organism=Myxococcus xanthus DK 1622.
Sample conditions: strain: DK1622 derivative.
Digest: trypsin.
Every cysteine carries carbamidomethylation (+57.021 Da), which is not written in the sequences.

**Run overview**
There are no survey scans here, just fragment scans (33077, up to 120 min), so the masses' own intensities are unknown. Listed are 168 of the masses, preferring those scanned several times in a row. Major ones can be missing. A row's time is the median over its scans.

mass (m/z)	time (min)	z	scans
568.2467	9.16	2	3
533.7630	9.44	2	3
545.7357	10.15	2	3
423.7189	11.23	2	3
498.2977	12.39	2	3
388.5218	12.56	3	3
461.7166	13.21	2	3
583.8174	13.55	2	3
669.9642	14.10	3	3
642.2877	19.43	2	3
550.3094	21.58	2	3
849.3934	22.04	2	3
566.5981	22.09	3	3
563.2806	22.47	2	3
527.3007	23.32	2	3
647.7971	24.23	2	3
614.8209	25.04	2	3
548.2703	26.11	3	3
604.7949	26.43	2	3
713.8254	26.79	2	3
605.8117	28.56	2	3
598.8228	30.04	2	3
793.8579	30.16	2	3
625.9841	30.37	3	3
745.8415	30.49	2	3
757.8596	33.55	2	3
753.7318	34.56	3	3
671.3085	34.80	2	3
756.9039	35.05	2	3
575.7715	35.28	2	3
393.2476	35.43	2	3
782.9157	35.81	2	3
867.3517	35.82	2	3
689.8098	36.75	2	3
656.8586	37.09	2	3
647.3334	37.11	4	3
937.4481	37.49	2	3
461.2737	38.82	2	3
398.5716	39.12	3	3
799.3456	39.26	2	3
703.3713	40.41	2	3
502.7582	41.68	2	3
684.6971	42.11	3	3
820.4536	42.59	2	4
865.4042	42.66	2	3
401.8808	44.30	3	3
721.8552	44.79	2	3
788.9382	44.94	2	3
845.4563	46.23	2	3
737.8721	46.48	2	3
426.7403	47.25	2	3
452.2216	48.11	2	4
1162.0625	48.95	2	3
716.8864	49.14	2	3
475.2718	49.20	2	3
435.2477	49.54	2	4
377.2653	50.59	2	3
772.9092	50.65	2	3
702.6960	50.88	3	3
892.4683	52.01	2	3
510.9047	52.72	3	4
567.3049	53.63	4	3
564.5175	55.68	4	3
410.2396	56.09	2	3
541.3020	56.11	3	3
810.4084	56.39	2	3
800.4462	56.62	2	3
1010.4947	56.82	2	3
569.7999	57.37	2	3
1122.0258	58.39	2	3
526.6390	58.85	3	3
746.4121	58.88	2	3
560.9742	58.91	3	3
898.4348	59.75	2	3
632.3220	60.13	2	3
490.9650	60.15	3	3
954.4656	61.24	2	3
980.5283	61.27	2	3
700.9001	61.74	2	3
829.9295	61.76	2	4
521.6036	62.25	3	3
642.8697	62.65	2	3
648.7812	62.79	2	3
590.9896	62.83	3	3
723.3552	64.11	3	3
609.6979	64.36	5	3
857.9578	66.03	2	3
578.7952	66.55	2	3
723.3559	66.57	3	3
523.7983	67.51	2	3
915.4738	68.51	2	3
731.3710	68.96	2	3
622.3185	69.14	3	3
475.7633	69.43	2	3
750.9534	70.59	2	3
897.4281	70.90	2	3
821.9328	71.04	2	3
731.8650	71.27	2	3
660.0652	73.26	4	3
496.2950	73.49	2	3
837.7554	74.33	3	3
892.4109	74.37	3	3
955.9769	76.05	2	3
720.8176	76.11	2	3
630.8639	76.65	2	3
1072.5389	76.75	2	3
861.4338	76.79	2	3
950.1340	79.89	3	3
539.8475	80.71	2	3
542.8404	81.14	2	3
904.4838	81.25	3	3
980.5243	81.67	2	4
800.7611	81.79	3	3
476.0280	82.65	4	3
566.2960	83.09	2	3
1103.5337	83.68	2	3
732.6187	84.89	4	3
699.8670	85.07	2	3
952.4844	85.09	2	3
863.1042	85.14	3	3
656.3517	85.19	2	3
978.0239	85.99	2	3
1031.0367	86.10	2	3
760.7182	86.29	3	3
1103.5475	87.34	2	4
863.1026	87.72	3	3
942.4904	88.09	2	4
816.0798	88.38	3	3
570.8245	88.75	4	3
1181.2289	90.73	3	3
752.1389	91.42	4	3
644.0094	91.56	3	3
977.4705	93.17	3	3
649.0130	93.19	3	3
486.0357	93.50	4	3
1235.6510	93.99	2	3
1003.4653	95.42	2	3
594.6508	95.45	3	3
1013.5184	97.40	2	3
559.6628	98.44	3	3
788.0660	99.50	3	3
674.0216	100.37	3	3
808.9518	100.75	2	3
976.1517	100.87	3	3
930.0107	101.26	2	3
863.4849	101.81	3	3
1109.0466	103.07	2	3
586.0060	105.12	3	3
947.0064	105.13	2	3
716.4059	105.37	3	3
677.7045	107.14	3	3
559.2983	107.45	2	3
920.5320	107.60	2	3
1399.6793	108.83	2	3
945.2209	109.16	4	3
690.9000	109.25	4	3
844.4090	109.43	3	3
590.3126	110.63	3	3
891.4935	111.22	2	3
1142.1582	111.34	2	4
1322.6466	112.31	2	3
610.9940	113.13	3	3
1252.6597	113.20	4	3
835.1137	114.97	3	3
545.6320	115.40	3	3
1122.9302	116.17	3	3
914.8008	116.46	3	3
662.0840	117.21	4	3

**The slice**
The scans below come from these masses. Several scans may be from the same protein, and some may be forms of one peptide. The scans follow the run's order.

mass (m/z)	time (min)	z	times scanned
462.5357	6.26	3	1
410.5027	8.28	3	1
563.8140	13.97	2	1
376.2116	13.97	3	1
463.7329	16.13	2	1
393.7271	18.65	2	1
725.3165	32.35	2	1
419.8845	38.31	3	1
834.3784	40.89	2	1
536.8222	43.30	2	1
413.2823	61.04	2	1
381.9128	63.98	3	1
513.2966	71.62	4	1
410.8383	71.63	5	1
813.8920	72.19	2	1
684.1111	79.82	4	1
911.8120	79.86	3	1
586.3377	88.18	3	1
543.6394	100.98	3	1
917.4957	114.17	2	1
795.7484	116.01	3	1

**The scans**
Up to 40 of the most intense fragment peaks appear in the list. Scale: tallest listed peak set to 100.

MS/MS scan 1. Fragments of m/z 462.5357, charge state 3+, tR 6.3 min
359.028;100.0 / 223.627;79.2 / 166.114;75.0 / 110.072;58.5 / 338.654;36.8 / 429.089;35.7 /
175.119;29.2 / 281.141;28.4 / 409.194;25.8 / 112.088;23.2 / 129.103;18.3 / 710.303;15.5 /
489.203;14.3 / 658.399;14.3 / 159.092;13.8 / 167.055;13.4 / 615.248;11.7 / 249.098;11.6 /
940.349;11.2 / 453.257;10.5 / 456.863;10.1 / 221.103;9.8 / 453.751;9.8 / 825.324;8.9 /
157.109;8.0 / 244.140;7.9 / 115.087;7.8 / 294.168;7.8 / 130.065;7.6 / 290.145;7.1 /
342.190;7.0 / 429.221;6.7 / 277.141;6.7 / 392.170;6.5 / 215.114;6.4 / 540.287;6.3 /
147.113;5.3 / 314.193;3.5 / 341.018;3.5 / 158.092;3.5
Shortlist:
1. RHDWDDDDRR (near certain, 99%)
Annotation: imm. H 110.072, imm. R-17 112.088, y1-18 157.109, y1-17 158.092, imm. W 159.092, y2^2 166.114, y1 175.119, y3-17^2 215.114, y3^2 223.627, b2-17 277.141, y4^2 281.141, b2 294.168, y2-17 314.193, y5^2 338.654, b3-17 392.170, b3 409.194, y3-17 429.221, prec-17^3 456.863, y7^2 489.203, y9^2 615.248, b5 710.303, b6 825.324, b7 940.349

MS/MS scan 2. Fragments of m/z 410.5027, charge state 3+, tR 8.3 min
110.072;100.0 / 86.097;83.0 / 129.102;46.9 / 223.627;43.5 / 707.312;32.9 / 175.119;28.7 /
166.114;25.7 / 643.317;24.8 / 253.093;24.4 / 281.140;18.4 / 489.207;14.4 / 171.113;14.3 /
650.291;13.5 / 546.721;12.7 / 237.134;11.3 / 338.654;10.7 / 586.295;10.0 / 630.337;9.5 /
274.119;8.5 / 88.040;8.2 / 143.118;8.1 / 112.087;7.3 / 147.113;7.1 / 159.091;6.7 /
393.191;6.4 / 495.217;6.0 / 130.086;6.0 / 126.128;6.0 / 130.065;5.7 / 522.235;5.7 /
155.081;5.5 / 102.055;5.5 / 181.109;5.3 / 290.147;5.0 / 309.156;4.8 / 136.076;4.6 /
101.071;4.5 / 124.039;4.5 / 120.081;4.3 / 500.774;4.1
Compared with scan 1, this peptide measures about 156.10 Da lighter. The peaks in common include scan 1's y1, y2^2, y3^2, y4^2, y5^2 and y7^2. Shifted by that mass: that scan's b3 to 253.093 (b2 here).
Shortlist:
1. HDWDDDDRR (near certain, 99%)
Annotation: imm. D 88.040, imm. H 110.072, imm. R-17 112.087, imm. W 159.091, y2^2 166.114, y1 175.119, y3^2 223.627, b2 253.093, y4^2 281.140, y5^2 338.654, y7^2 489.207, y8^2 546.721
Probable co-eluting peptide: LGGAEM[Oxidation]AR (2+), giving b2 171.113, y3 393.191, y4 522.235, y6 650.291, y7 707.312

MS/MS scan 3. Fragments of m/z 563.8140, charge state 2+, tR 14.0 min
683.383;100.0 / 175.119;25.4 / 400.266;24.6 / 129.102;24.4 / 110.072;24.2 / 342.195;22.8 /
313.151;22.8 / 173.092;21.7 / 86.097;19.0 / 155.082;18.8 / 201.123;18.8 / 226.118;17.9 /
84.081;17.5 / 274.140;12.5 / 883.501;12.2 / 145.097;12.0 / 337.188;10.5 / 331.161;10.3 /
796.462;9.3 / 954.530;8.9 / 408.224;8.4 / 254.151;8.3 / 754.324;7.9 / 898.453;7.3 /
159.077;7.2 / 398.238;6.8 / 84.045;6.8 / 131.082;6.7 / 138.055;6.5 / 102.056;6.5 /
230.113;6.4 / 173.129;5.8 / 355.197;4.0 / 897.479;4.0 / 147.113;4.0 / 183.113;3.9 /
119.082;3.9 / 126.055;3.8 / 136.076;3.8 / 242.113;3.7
Shortlist:
1. ATASLPADKPR (near certain, 99%)
Annotation: imm. K-17 84.081, imm. L/I 86.097, int. AS-28 131.082, a2 145.097, b2-18 155.082, int. AS 159.077, b2 173.092, int. SL-28 173.129, y1 175.119, int. SL-18 183.113, int. SL 201.123, b3-18 226.118, b4-18 313.151, b4 331.161, y6^2 342.195, y3 400.266, y6 683.383, y7 796.462, y8 883.501, y9 954.530

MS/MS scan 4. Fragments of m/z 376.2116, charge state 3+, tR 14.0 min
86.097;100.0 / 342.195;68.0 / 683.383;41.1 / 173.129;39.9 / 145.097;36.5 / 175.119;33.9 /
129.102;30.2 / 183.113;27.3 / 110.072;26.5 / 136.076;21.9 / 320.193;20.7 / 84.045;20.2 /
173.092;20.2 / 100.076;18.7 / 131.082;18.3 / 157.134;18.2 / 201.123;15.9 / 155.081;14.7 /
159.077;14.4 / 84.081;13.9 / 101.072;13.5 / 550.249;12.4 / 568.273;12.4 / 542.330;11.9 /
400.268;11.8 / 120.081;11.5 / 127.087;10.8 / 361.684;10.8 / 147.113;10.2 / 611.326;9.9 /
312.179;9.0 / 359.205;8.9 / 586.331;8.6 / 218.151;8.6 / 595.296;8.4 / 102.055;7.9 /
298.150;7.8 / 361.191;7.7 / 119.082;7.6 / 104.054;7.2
The same neutral mass as scan 3, at another charge and at about the same time. Shared peaks include that scan's b2, y1, y3, y6 and y6^2.
Shortlist:
1. ATASLPADKPR (near certain, 99%)
Annotation: imm. K-17 84.081, imm. L/I 86.097, int. AS-28 131.082, a2 145.097, b2-18 155.081, int. AS 159.077, b2 173.092, int. SL-28 173.129, y1 175.119, int. SL-18 183.113, int. SL 201.123, y6^2 342.195, y3 400.268, y5 586.331, y6 683.383

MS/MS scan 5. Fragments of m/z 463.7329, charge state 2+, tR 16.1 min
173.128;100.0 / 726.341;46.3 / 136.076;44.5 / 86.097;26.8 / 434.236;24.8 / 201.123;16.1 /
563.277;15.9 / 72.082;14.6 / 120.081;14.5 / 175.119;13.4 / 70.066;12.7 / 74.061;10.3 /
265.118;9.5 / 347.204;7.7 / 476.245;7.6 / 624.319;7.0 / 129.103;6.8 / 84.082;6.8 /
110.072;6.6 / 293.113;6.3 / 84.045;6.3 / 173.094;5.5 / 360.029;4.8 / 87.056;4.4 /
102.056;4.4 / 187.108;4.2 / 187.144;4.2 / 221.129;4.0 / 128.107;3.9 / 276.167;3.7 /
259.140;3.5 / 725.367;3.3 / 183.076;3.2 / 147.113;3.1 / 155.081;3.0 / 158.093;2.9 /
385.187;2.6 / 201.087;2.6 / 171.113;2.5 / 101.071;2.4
Shortlist:
1. SIYESATR (near certain, 99%)
Annotation: imm. T 74.061, imm. E-18 84.045, imm. L/I 86.097, imm. E 102.056, imm. Y 136.076, int. AT-18 155.081, y1-17 158.093, int. AT 173.094, a2 173.128, y1 175.119, b2 201.123, y2-17 259.140, int. YE-28 265.118, y2 276.167, int. YE 293.113, y3 347.204, y4 434.236, y5 563.277, y6 726.341

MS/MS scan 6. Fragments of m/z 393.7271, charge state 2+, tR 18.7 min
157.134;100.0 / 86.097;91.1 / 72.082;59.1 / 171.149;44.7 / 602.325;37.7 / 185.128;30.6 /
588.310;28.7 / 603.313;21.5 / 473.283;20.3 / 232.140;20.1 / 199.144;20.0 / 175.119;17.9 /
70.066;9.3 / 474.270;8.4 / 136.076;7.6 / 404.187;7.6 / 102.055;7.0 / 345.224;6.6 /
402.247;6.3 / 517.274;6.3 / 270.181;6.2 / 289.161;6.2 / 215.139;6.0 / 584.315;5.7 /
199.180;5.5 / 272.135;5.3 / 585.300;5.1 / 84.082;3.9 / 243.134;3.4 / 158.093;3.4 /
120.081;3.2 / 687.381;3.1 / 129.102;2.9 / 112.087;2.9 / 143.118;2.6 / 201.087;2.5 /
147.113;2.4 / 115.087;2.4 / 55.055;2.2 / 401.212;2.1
Shortlist:
1. VVALGDGR (very likely, 95%)
Annotation: imm. V 72.082, imm. L/I 86.097, imm. R-17 112.087, int. AL-28 157.134, y1-17 158.093, a2 171.149, y1 175.119, int. AL 185.128, b2 199.144, y2 232.140, b3 270.181, y4 404.187, y5 517.274, y6 588.310, y7 687.381

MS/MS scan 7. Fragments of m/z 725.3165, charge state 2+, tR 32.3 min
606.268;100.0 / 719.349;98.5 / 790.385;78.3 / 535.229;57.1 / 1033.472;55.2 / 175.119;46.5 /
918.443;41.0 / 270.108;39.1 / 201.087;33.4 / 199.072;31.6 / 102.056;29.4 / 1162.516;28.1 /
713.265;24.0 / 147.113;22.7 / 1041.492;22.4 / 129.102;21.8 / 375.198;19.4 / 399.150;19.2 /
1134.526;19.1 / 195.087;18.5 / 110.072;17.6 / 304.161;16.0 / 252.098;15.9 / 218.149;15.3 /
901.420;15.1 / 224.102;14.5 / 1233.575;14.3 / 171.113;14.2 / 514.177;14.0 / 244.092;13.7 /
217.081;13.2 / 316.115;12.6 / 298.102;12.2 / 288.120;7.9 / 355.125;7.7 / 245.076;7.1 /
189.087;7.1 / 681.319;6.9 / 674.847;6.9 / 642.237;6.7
Shortlist:
1. ESAEDQALACAER (near certain, 99%)
Annotation: a1 102.056, y1 175.119, a2 189.087, b2-18 199.072, int. AE 201.087, b2 217.081, int. DQ 244.092, int. ED 245.076, b3-18 270.108, b3 288.120, int. AED-18 298.102, y2 304.161, int. AED 316.115, y3 375.198, b4-18 399.150, b5-18 514.177, y4 535.229, y5 606.268, b6-18 642.237, b7-18 713.265, y6 719.349, y7 790.385, y8-17 901.420, y8 918.443, y9 1033.472, y10 1162.516

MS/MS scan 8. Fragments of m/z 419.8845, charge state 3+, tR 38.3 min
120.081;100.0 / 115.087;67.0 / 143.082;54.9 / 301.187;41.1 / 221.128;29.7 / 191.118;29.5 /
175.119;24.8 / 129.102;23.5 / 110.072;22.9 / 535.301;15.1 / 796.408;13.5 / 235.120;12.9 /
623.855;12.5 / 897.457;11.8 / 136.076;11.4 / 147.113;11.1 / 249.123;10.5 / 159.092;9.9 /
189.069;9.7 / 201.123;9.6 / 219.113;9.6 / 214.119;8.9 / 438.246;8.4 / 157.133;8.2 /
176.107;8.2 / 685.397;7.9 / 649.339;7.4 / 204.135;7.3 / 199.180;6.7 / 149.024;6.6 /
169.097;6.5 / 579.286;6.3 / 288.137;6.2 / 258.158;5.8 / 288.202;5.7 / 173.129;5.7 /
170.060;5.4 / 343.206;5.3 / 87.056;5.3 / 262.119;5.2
Shortlist:
1. AAAFTFNPHPGK (near certain, 99%)
Annotation: imm. N 87.056, imm. H 110.072, a2 115.087, imm. F 120.081, y1-18 129.102, b2 143.082, y1 147.113, int. AF-28 191.118, y2 204.135, b3 214.119, int. AF 219.113, int. FT-28 221.128, int. PH 235.120, int. FT 249.123, int. FN 262.119, y3 301.187, y4 438.246, y5 535.301, y6 649.339, y7 796.408, y8 897.457

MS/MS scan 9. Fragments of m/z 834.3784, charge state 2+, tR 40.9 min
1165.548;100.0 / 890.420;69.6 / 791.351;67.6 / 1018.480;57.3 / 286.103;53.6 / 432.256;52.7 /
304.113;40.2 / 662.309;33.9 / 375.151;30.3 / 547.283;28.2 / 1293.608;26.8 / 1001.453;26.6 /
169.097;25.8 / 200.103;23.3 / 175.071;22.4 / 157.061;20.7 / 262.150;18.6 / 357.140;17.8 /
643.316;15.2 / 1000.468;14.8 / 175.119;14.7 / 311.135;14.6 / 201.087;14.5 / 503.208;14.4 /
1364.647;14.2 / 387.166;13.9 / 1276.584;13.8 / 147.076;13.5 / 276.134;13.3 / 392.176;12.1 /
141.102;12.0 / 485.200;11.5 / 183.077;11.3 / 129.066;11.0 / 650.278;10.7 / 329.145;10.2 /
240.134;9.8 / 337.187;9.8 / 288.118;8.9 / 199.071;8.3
Shortlist:
1. SSEAQFQVEDDGISR (near certain, 99%)
Annotation: a2 147.076, b2-18 157.061, b2 175.071, y1 175.119, int. EA-18 183.077, int. AQ 200.103, int. EA 201.087, y2 262.150, int. QF 276.134, b3-18 286.103, int. SEA 288.118, b3 304.113, int. EAQ-18 311.135, int. EAQ 329.145, b4-18 357.140, b4 375.151, y4 432.256, b5-18 485.200, b5 503.208, y5 547.283, b6 650.278, y6 662.309, y7 791.351, y8 890.420, y9-18 1000.468, y9-17 1001.453, y9 1018.480, y10 1165.548, y11-17 1276.584, y11 1293.608, y12 1364.647

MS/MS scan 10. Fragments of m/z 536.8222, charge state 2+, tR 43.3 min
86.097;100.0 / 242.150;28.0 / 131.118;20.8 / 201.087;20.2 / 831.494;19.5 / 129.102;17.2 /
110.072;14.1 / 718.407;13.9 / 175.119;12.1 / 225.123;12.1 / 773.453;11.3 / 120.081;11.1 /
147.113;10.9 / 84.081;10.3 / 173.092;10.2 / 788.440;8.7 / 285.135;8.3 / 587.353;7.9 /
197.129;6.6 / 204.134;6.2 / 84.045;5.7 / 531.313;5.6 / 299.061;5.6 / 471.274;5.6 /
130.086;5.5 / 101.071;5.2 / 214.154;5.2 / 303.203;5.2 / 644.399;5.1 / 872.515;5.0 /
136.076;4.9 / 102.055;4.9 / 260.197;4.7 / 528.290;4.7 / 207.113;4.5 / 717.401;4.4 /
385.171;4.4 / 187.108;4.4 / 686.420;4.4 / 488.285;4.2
Shortlist:
1. IQIGSNTVLK (very likely, 90%)
Annotation: imm. Q-17 84.045, imm. K-17 84.081, imm. L/I 86.097, imm. Q 101.071, y1-18 129.102, y1-17 130.086, y1 147.113, a2 214.154, b2-17 225.123, b2 242.150, y2 260.197, y9-18^2 471.274, y7 718.407, y8 831.494
Probable co-eluting peptide: AEVSVVLAER (2+), giving y1 175.119, b2 201.087, y4 488.285, y5 587.353, y6 686.420, y7 773.453, y8 872.515

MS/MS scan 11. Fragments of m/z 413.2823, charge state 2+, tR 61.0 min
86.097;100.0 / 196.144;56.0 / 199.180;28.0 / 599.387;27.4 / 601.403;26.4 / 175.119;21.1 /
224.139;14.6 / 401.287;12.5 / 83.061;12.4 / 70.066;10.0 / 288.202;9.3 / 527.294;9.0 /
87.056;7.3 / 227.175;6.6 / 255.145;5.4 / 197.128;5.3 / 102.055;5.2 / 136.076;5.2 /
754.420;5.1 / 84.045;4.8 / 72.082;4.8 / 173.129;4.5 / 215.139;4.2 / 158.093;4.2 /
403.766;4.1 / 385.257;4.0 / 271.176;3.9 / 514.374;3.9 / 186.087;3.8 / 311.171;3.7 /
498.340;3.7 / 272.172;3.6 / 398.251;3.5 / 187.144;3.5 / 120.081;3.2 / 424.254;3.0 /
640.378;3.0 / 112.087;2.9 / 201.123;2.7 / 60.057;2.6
Shortlist:
1. LITLLPR (very likely, 90%)
2. LLTLIPR (long shot, 10%)
The sequence fits with Ile and with Leu.
Annotation (top candidate): imm. P 70.066, imm. L/I 86.097, imm. R-17 112.087, y1-17 158.093, y1 175.119, int. IT-28 187.144, int. IT-18 197.128, a2 199.180, int. IT 215.139, b2 227.175, y2-17 255.145, y2 272.172, y3 385.257, y4 498.340, y5 599.387

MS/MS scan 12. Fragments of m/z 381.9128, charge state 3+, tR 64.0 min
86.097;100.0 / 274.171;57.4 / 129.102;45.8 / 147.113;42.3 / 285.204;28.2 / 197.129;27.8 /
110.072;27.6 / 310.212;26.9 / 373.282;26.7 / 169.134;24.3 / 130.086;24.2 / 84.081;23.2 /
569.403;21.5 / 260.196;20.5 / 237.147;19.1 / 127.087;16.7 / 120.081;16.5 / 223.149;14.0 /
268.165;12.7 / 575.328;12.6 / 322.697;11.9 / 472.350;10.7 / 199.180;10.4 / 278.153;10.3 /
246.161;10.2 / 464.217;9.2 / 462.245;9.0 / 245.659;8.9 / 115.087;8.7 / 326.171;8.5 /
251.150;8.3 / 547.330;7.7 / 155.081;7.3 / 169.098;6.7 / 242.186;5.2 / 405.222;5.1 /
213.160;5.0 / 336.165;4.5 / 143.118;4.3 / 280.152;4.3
Shortlist:
1. GPLHGIPVLLK (near certain, 99%)
Annotation: imm. K-17 84.081, imm. L/I 86.097, imm. H 110.072, a2 127.087, y1-18 129.102, y1-17 130.086, y1 147.113, b2 155.081, int. PV-28 169.134, int. PV 197.129, int. VL 213.160, y2-18 242.186, int. LH 251.150, y2 260.196, b3 268.165, y5^2 285.204, int. IPV 310.212, y3 373.282, b4 405.222, b5 462.245, y4 472.350, y5 569.403, b6 575.328

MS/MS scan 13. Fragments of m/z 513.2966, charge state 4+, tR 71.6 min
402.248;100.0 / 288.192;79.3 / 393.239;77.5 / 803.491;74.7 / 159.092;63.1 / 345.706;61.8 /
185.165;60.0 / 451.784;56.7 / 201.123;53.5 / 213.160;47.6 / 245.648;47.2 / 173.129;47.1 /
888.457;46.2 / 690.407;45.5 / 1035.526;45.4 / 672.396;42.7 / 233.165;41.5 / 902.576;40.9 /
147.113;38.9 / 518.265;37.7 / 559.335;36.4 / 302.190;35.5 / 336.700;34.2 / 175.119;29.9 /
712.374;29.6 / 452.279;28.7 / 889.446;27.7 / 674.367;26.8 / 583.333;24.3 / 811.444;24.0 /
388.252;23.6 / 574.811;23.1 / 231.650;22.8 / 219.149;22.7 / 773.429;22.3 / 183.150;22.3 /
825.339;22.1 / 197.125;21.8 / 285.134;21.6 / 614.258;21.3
Shortlist:
1. HRVPLSLVLFDVDHFKK (near certain, 99%)
Annotation: y1 147.113, int. LS-28 173.129, int. LV-28 185.165, int. LS 201.123, int. LV 213.160, b4^2 245.648, int. HF 285.134, b5^2 302.190, b6-18^2 336.700, b6^2 345.706, b3 393.239, b7^2 402.248, b8^2 451.784, y8^2 518.265, y4 559.335, y9^2 574.811, b6-18 672.396, y5 674.367, b6 690.407, y6 773.429, b7 803.491, y7 888.457, y8 1035.526

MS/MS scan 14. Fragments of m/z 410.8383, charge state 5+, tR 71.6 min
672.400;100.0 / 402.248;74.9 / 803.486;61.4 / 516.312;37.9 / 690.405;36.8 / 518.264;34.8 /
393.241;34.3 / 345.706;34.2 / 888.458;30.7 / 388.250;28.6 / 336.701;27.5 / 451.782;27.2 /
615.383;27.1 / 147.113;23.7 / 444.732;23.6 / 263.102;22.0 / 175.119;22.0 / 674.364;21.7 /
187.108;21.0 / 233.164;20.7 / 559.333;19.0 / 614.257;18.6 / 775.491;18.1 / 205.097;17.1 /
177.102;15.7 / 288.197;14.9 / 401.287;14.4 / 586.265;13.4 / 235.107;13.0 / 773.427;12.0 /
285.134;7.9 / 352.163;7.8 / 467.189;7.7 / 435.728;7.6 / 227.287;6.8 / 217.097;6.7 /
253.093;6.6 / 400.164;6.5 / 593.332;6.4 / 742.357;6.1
Same neutral mass as scan 13, in a different charge state and at about the same time. Shared peaks include scan 13's b7^2, b8^2, y1, y4, y5, y6, y7 and y8^2.
Shortlist:
1. HRVPLSLVLFDVDHFKK (near certain, 99%)
Annotation: y1 147.113, int. FD-28 235.107, int. DH 253.093, int. FD 263.102, int. HF 285.134, b6-18^2 336.701, b6^2 345.706, int. VDH 352.163, int. DHF 400.164, b7^2 402.248, y7-18^2 435.728, y7^2 444.732, b8^2 451.782, int. DVDH 467.189, y8^2 518.264, y4 559.333, b6-18 672.400, y5 674.364, b6 690.405, y6 773.427, a7 775.491, b7 803.486, y7 888.458

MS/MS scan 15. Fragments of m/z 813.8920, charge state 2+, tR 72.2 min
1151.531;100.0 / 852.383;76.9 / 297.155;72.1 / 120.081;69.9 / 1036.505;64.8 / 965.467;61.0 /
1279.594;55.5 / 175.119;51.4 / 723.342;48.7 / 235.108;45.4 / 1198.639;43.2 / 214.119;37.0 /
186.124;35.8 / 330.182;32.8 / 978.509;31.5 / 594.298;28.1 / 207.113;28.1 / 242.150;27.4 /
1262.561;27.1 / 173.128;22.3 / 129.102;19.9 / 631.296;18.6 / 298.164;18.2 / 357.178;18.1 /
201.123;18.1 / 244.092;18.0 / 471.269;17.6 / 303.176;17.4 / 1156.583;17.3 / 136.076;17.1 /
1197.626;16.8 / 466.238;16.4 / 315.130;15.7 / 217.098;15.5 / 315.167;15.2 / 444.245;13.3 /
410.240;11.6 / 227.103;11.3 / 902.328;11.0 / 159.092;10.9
Shortlist:
1. FSIQDALEEQYQR (near certain, 99%)
Annotation: imm. F 120.081, imm. Y 136.076, int. SI-28 173.128, y1 175.119, int. SI 201.123, a2 207.113, b2-18 217.098, b2 235.108, int. IQ 242.150, int. QD 244.092, y2 303.176, int. QDA 315.130, b3-18 330.182, int. IQD 357.178, y3 466.238, y4 594.298, y10-18^2 631.296, y5 723.342, y6 852.383, y7 965.467, y8 1036.505, y9 1151.531, y10-17 1262.561, y10 1279.594

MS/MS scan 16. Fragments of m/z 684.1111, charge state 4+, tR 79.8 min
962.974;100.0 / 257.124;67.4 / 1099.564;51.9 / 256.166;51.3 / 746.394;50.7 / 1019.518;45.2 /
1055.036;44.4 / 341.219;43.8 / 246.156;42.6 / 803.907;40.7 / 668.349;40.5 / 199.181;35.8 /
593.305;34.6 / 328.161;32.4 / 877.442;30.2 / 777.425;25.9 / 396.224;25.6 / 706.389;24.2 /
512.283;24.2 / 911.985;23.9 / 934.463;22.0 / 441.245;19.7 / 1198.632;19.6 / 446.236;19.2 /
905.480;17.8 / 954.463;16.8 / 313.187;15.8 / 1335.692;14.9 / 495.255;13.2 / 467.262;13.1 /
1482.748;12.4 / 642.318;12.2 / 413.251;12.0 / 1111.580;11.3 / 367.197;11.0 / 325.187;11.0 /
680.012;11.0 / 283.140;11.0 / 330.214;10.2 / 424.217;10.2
Shortlist:
1. ALAGQALALGNFDGVHVGHQALFAEAR (near certain, 99%)
Annotation: y2 246.156, b3 256.166, int. AGQ 257.124, b4 313.187, int. AGQA 328.161, y10^3 367.197, a5 413.251, b5-17 424.217, b5 441.245, y4 446.236, b6-17 495.255, b6 512.283, y5 593.305, y18^3 642.318, y12^2 668.349, y19^3 680.012, y6 706.389, y14^2 746.394, y7 777.425, y15^2 803.907, y16^2 877.442, y8 905.480, y17^2 934.463, y18-17^2 954.463, y18^2 962.974, y19^2 1019.518, y20^2 1055.036, y10 1099.564, y21^2 1111.580, y11 1198.632, y12 1335.692

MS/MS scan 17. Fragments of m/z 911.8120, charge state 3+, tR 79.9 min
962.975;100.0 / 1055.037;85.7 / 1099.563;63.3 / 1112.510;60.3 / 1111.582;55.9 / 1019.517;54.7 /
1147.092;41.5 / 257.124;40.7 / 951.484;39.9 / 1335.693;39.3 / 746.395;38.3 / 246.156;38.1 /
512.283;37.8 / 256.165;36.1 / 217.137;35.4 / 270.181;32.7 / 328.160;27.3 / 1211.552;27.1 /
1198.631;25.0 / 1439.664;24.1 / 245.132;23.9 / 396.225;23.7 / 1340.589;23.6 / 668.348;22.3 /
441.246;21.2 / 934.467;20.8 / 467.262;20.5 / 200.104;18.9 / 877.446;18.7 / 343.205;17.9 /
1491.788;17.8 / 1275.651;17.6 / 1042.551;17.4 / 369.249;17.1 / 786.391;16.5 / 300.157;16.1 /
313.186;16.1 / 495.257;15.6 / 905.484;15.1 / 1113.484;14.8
The same neutral mass as scan 16, at another charge and at about the same time. The peaks in common include that scan's y12^2, y14^2, y16^2, y17^2, y18^2, y19^2, y20^2 and y21^2.
Shortlist:
1. ALAGQALALGNFDGVHVGHQALFAEAR (near certain, 99%)
Annotation: int. QA 200.104, y2 246.156, b3 256.165, int. AGQ 257.124, b4 313.186, int. AGQA 328.160, int. ALAL 369.249, b5 441.246, b6-17 495.257, b6 512.283, y12^2 668.348, y14^2 746.395, y16^2 877.446, y8 905.484, y17^2 934.467, y18^2 962.975, y19^2 1019.517, y9 1042.551, y20^2 1055.037, y10 1099.563, y21^2 1111.582, y22^2 1147.092, y11 1198.631, y12 1335.693, y14 1491.788

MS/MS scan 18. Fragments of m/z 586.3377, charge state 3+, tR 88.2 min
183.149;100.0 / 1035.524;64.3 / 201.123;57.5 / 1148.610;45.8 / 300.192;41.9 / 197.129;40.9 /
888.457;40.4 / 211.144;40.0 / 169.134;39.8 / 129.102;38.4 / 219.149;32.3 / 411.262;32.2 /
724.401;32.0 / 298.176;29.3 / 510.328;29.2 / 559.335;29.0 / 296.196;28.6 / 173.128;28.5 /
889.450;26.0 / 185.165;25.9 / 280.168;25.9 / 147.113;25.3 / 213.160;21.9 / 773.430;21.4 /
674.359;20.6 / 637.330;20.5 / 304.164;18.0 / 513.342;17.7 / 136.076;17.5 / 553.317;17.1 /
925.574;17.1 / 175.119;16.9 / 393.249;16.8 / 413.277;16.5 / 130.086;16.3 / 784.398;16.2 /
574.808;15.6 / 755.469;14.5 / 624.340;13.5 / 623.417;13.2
Against scan 14, the neutral mass is about 293.16 Da lighter. The peaks in common include scan 14's y1, y4, y5, y6 and y7. Shifted by that mass: scan 14's b7 to 510.328 (b5 here).
Shortlist:
1. VPLSLVLFDVDHFKK (near certain, 99%)
Annotation: y1-18 129.102, y1-17 130.086, y1 147.113, a2 169.134, b2 197.129, y4^2 280.168, int. PLS 298.176, int. SLV 300.192, int. PLSL 411.262, int. LSLV 413.277, b5 510.328, y14^3 553.317, y4 559.335, y9^2 574.808, y10^2 624.340, y5 674.359, y12^2 724.401, y6 773.430, y7 888.457, y8 1035.524, y9 1148.610

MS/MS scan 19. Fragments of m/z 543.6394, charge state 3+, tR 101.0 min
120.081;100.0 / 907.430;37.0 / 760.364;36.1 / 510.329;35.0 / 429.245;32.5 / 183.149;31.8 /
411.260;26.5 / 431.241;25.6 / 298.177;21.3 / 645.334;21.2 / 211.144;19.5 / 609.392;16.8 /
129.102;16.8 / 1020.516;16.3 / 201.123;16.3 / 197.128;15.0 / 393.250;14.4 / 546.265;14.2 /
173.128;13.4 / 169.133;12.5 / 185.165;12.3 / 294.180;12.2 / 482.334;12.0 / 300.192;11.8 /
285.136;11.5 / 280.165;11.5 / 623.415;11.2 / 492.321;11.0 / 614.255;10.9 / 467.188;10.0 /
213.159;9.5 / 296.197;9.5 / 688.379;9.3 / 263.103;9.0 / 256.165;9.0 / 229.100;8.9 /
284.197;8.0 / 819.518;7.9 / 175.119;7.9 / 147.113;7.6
Compared with scan 18, this peptide measures about 128.09 Da lighter. Shared peaks include scan 18's b2, b5 and y1. Moved by the same mass: that scan's y4 to 431.241 (y3 here), y5 to 546.265 (y4 here), y6 to 645.334 (y5 here), y7 to 760.364 (y6 here), y8 to 907.430 (y7 here).
Shortlist:
1. VPLSLVLFDVDHFK (near certain, 99%)
Annotation: imm. F 120.081, y1-18 129.102, y1 147.113, a2 169.133, int. LS-28 173.128, int. PL-28 183.149, int. LV-28 185.165, b2 197.128, int. LS 201.123, int. PL 211.144, int. LV 213.159, int. FD 263.103, int. PLS-18 280.165, int. HF 285.136, y2 294.180, int. PLS 298.177, int. SLV 300.192, int. PLSL 411.260, y3 431.241, int. DVDH 467.188, a5 482.334, b5-18 492.321, b5 510.329, y4 546.265, b6 609.392, int. PLSLVL 623.415, y5 645.334, y6 760.364, y7 907.430, y8 1020.516

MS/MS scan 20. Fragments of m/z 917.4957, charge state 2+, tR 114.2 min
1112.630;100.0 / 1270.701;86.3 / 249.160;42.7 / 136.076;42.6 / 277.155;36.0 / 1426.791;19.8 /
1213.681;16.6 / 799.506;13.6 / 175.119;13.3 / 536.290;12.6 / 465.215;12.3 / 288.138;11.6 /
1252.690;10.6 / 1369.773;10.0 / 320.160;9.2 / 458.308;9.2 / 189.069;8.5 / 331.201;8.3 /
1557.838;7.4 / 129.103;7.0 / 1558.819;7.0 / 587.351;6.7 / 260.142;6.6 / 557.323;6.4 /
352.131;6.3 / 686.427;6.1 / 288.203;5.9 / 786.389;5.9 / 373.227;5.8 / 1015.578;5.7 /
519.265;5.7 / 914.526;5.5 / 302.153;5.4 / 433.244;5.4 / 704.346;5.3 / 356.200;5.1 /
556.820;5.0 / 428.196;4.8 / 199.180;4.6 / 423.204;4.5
Shortlist:
1. YLMGVGTPTDLVEAVLR (near certain, 99%)
Annotation: imm. Y 136.076, y1 175.119, int. MG 189.069, a2 249.160, b2 277.155, int. MGV 288.138, y2 288.203, int. LMG 302.153, y4 458.308, b4 465.215, y10^2 556.820, y10^2+i 557.323, y5 587.351, y6 686.427, b7-18 704.346, y7 799.506, y8 914.526, y9 1015.578, y10 1112.630, y11 1213.681, y12-18 1252.690, y12 1270.701, y13 1369.773, y14 1426.791, y15 1557.838

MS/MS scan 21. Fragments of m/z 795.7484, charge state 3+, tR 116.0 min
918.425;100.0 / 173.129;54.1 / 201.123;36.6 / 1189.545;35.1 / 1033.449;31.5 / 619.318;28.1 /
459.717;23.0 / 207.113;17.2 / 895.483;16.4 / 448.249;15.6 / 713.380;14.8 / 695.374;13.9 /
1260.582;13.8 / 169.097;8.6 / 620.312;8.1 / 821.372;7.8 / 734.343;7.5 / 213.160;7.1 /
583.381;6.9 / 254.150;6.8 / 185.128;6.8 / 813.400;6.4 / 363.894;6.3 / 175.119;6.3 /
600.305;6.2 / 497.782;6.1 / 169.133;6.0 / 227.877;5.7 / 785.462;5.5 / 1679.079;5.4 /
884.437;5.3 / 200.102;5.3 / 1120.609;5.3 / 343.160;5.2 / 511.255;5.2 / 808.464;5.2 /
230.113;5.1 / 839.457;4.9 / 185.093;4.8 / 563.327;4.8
Shortlist:
1. TVADAAALLSVLAGVDPSDGATGASR (very likely, 90%)
Annotation: a2 173.129, y1 175.119, int. PS 185.093, int. AL 185.128, b2 201.123, int. VL 213.160, int. GAT 230.113, b3-18 254.150, int. AGVD 343.160, y10^2 459.717, b6-18 511.255, b7 600.305, y7 619.318, b8-18 695.374, b8 713.380, y8 734.343, b9-18 808.464, y9 821.372, b10-18 895.483, y10 918.425, y11 1033.449, y13 1189.545, y14 1260.582

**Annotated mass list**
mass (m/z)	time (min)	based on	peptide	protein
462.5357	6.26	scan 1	RHDWDDDDRR	Lipoprotein (Q1CYH8)
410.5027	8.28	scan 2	HDWDDDDRR	Lipoprotein (Q1CYH8)
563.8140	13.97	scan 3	ATASLPADKPR	tgt
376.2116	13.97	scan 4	ATASLPADKPR	tgt
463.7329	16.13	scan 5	SIYESATR	diguanylate cyclase (Q1D1X1)
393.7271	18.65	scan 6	VVALGDGR	diguanylate cyclase (Q1D1X1)
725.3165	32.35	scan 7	ESAEDQALACAER	diguanylate cyclase (Q1D1X1)
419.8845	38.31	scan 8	AAAFTFNPHPGK	ribF
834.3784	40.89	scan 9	SSEAQFQVEDDGISR	diguanylate cyclase (Q1D1X1)
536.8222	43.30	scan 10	IQIGSNTVLK	diguanylate cyclase (Q1D1X1)
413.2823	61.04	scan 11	LITLLPR	ribF
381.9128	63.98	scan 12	GPLHGIPVLLK	Amidase (Q1D6G7)
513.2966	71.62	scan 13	HRVPLSLVLFDVDHFKK	diguanylate cyclase (Q1D1X1)
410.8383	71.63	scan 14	HRVPLSLVLFDVDHFKK	diguanylate cyclase (Q1D1X1)
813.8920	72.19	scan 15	FSIQDALEEQYQR	diguanylate cyclase (Q1D1X1)
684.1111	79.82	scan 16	ALAGQALALGNFDGVHVGHQALFAEAR	ribF
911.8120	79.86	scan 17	ALAGQALALGNFDGVHVGHQALFAEAR	ribF
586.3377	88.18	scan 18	VPLSLVLFDVDHFKK	diguanylate cyclase (Q1D1X1)
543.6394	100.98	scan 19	VPLSLVLFDVDHFK	diguanylate cyclase (Q1D1X1)
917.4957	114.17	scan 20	YLMGVGTPTDLVEAVLR	tgt
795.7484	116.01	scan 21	TVADAAALLSVLAGVDPSDGATGASR	Amidase (Q1D6G7)

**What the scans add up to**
- Scans 1 and 2: 2 peptides of Lipoprotein (MXAN_6421, Q1CYH8). These scans cover residues 110-119 of its 134 residues.
- Scans 3, 4 and 20: 2 peptides of Queuine tRNA-ribosyltransferase (tgt, Q1D3M0). These scans cover residues 234-261 of its 389 residues.
- Scans 5, 6, 7, 9, 10, 13, 14, 15, 18 and 19: 9 peptides of diguanylate cyclase (MXAN_5199, Q1D1X1). These scans cover residues 56-70, 75-82, 112-142, 168-184 and 229-241 of its 307 residues.
- Scans 8, 11, 16 and 17: 3 peptides of Riboflavin biosynthesis protein (ribF, Q1D097). These scans cover residues 13-39, 44-55 and 65-71 of its 308 residues.
- Scans 12 and 21: 2 peptides of Amidase (MXAN_3566, Q1D6G7). These scans cover residues 106-116 and 262-287 of its 548 residues.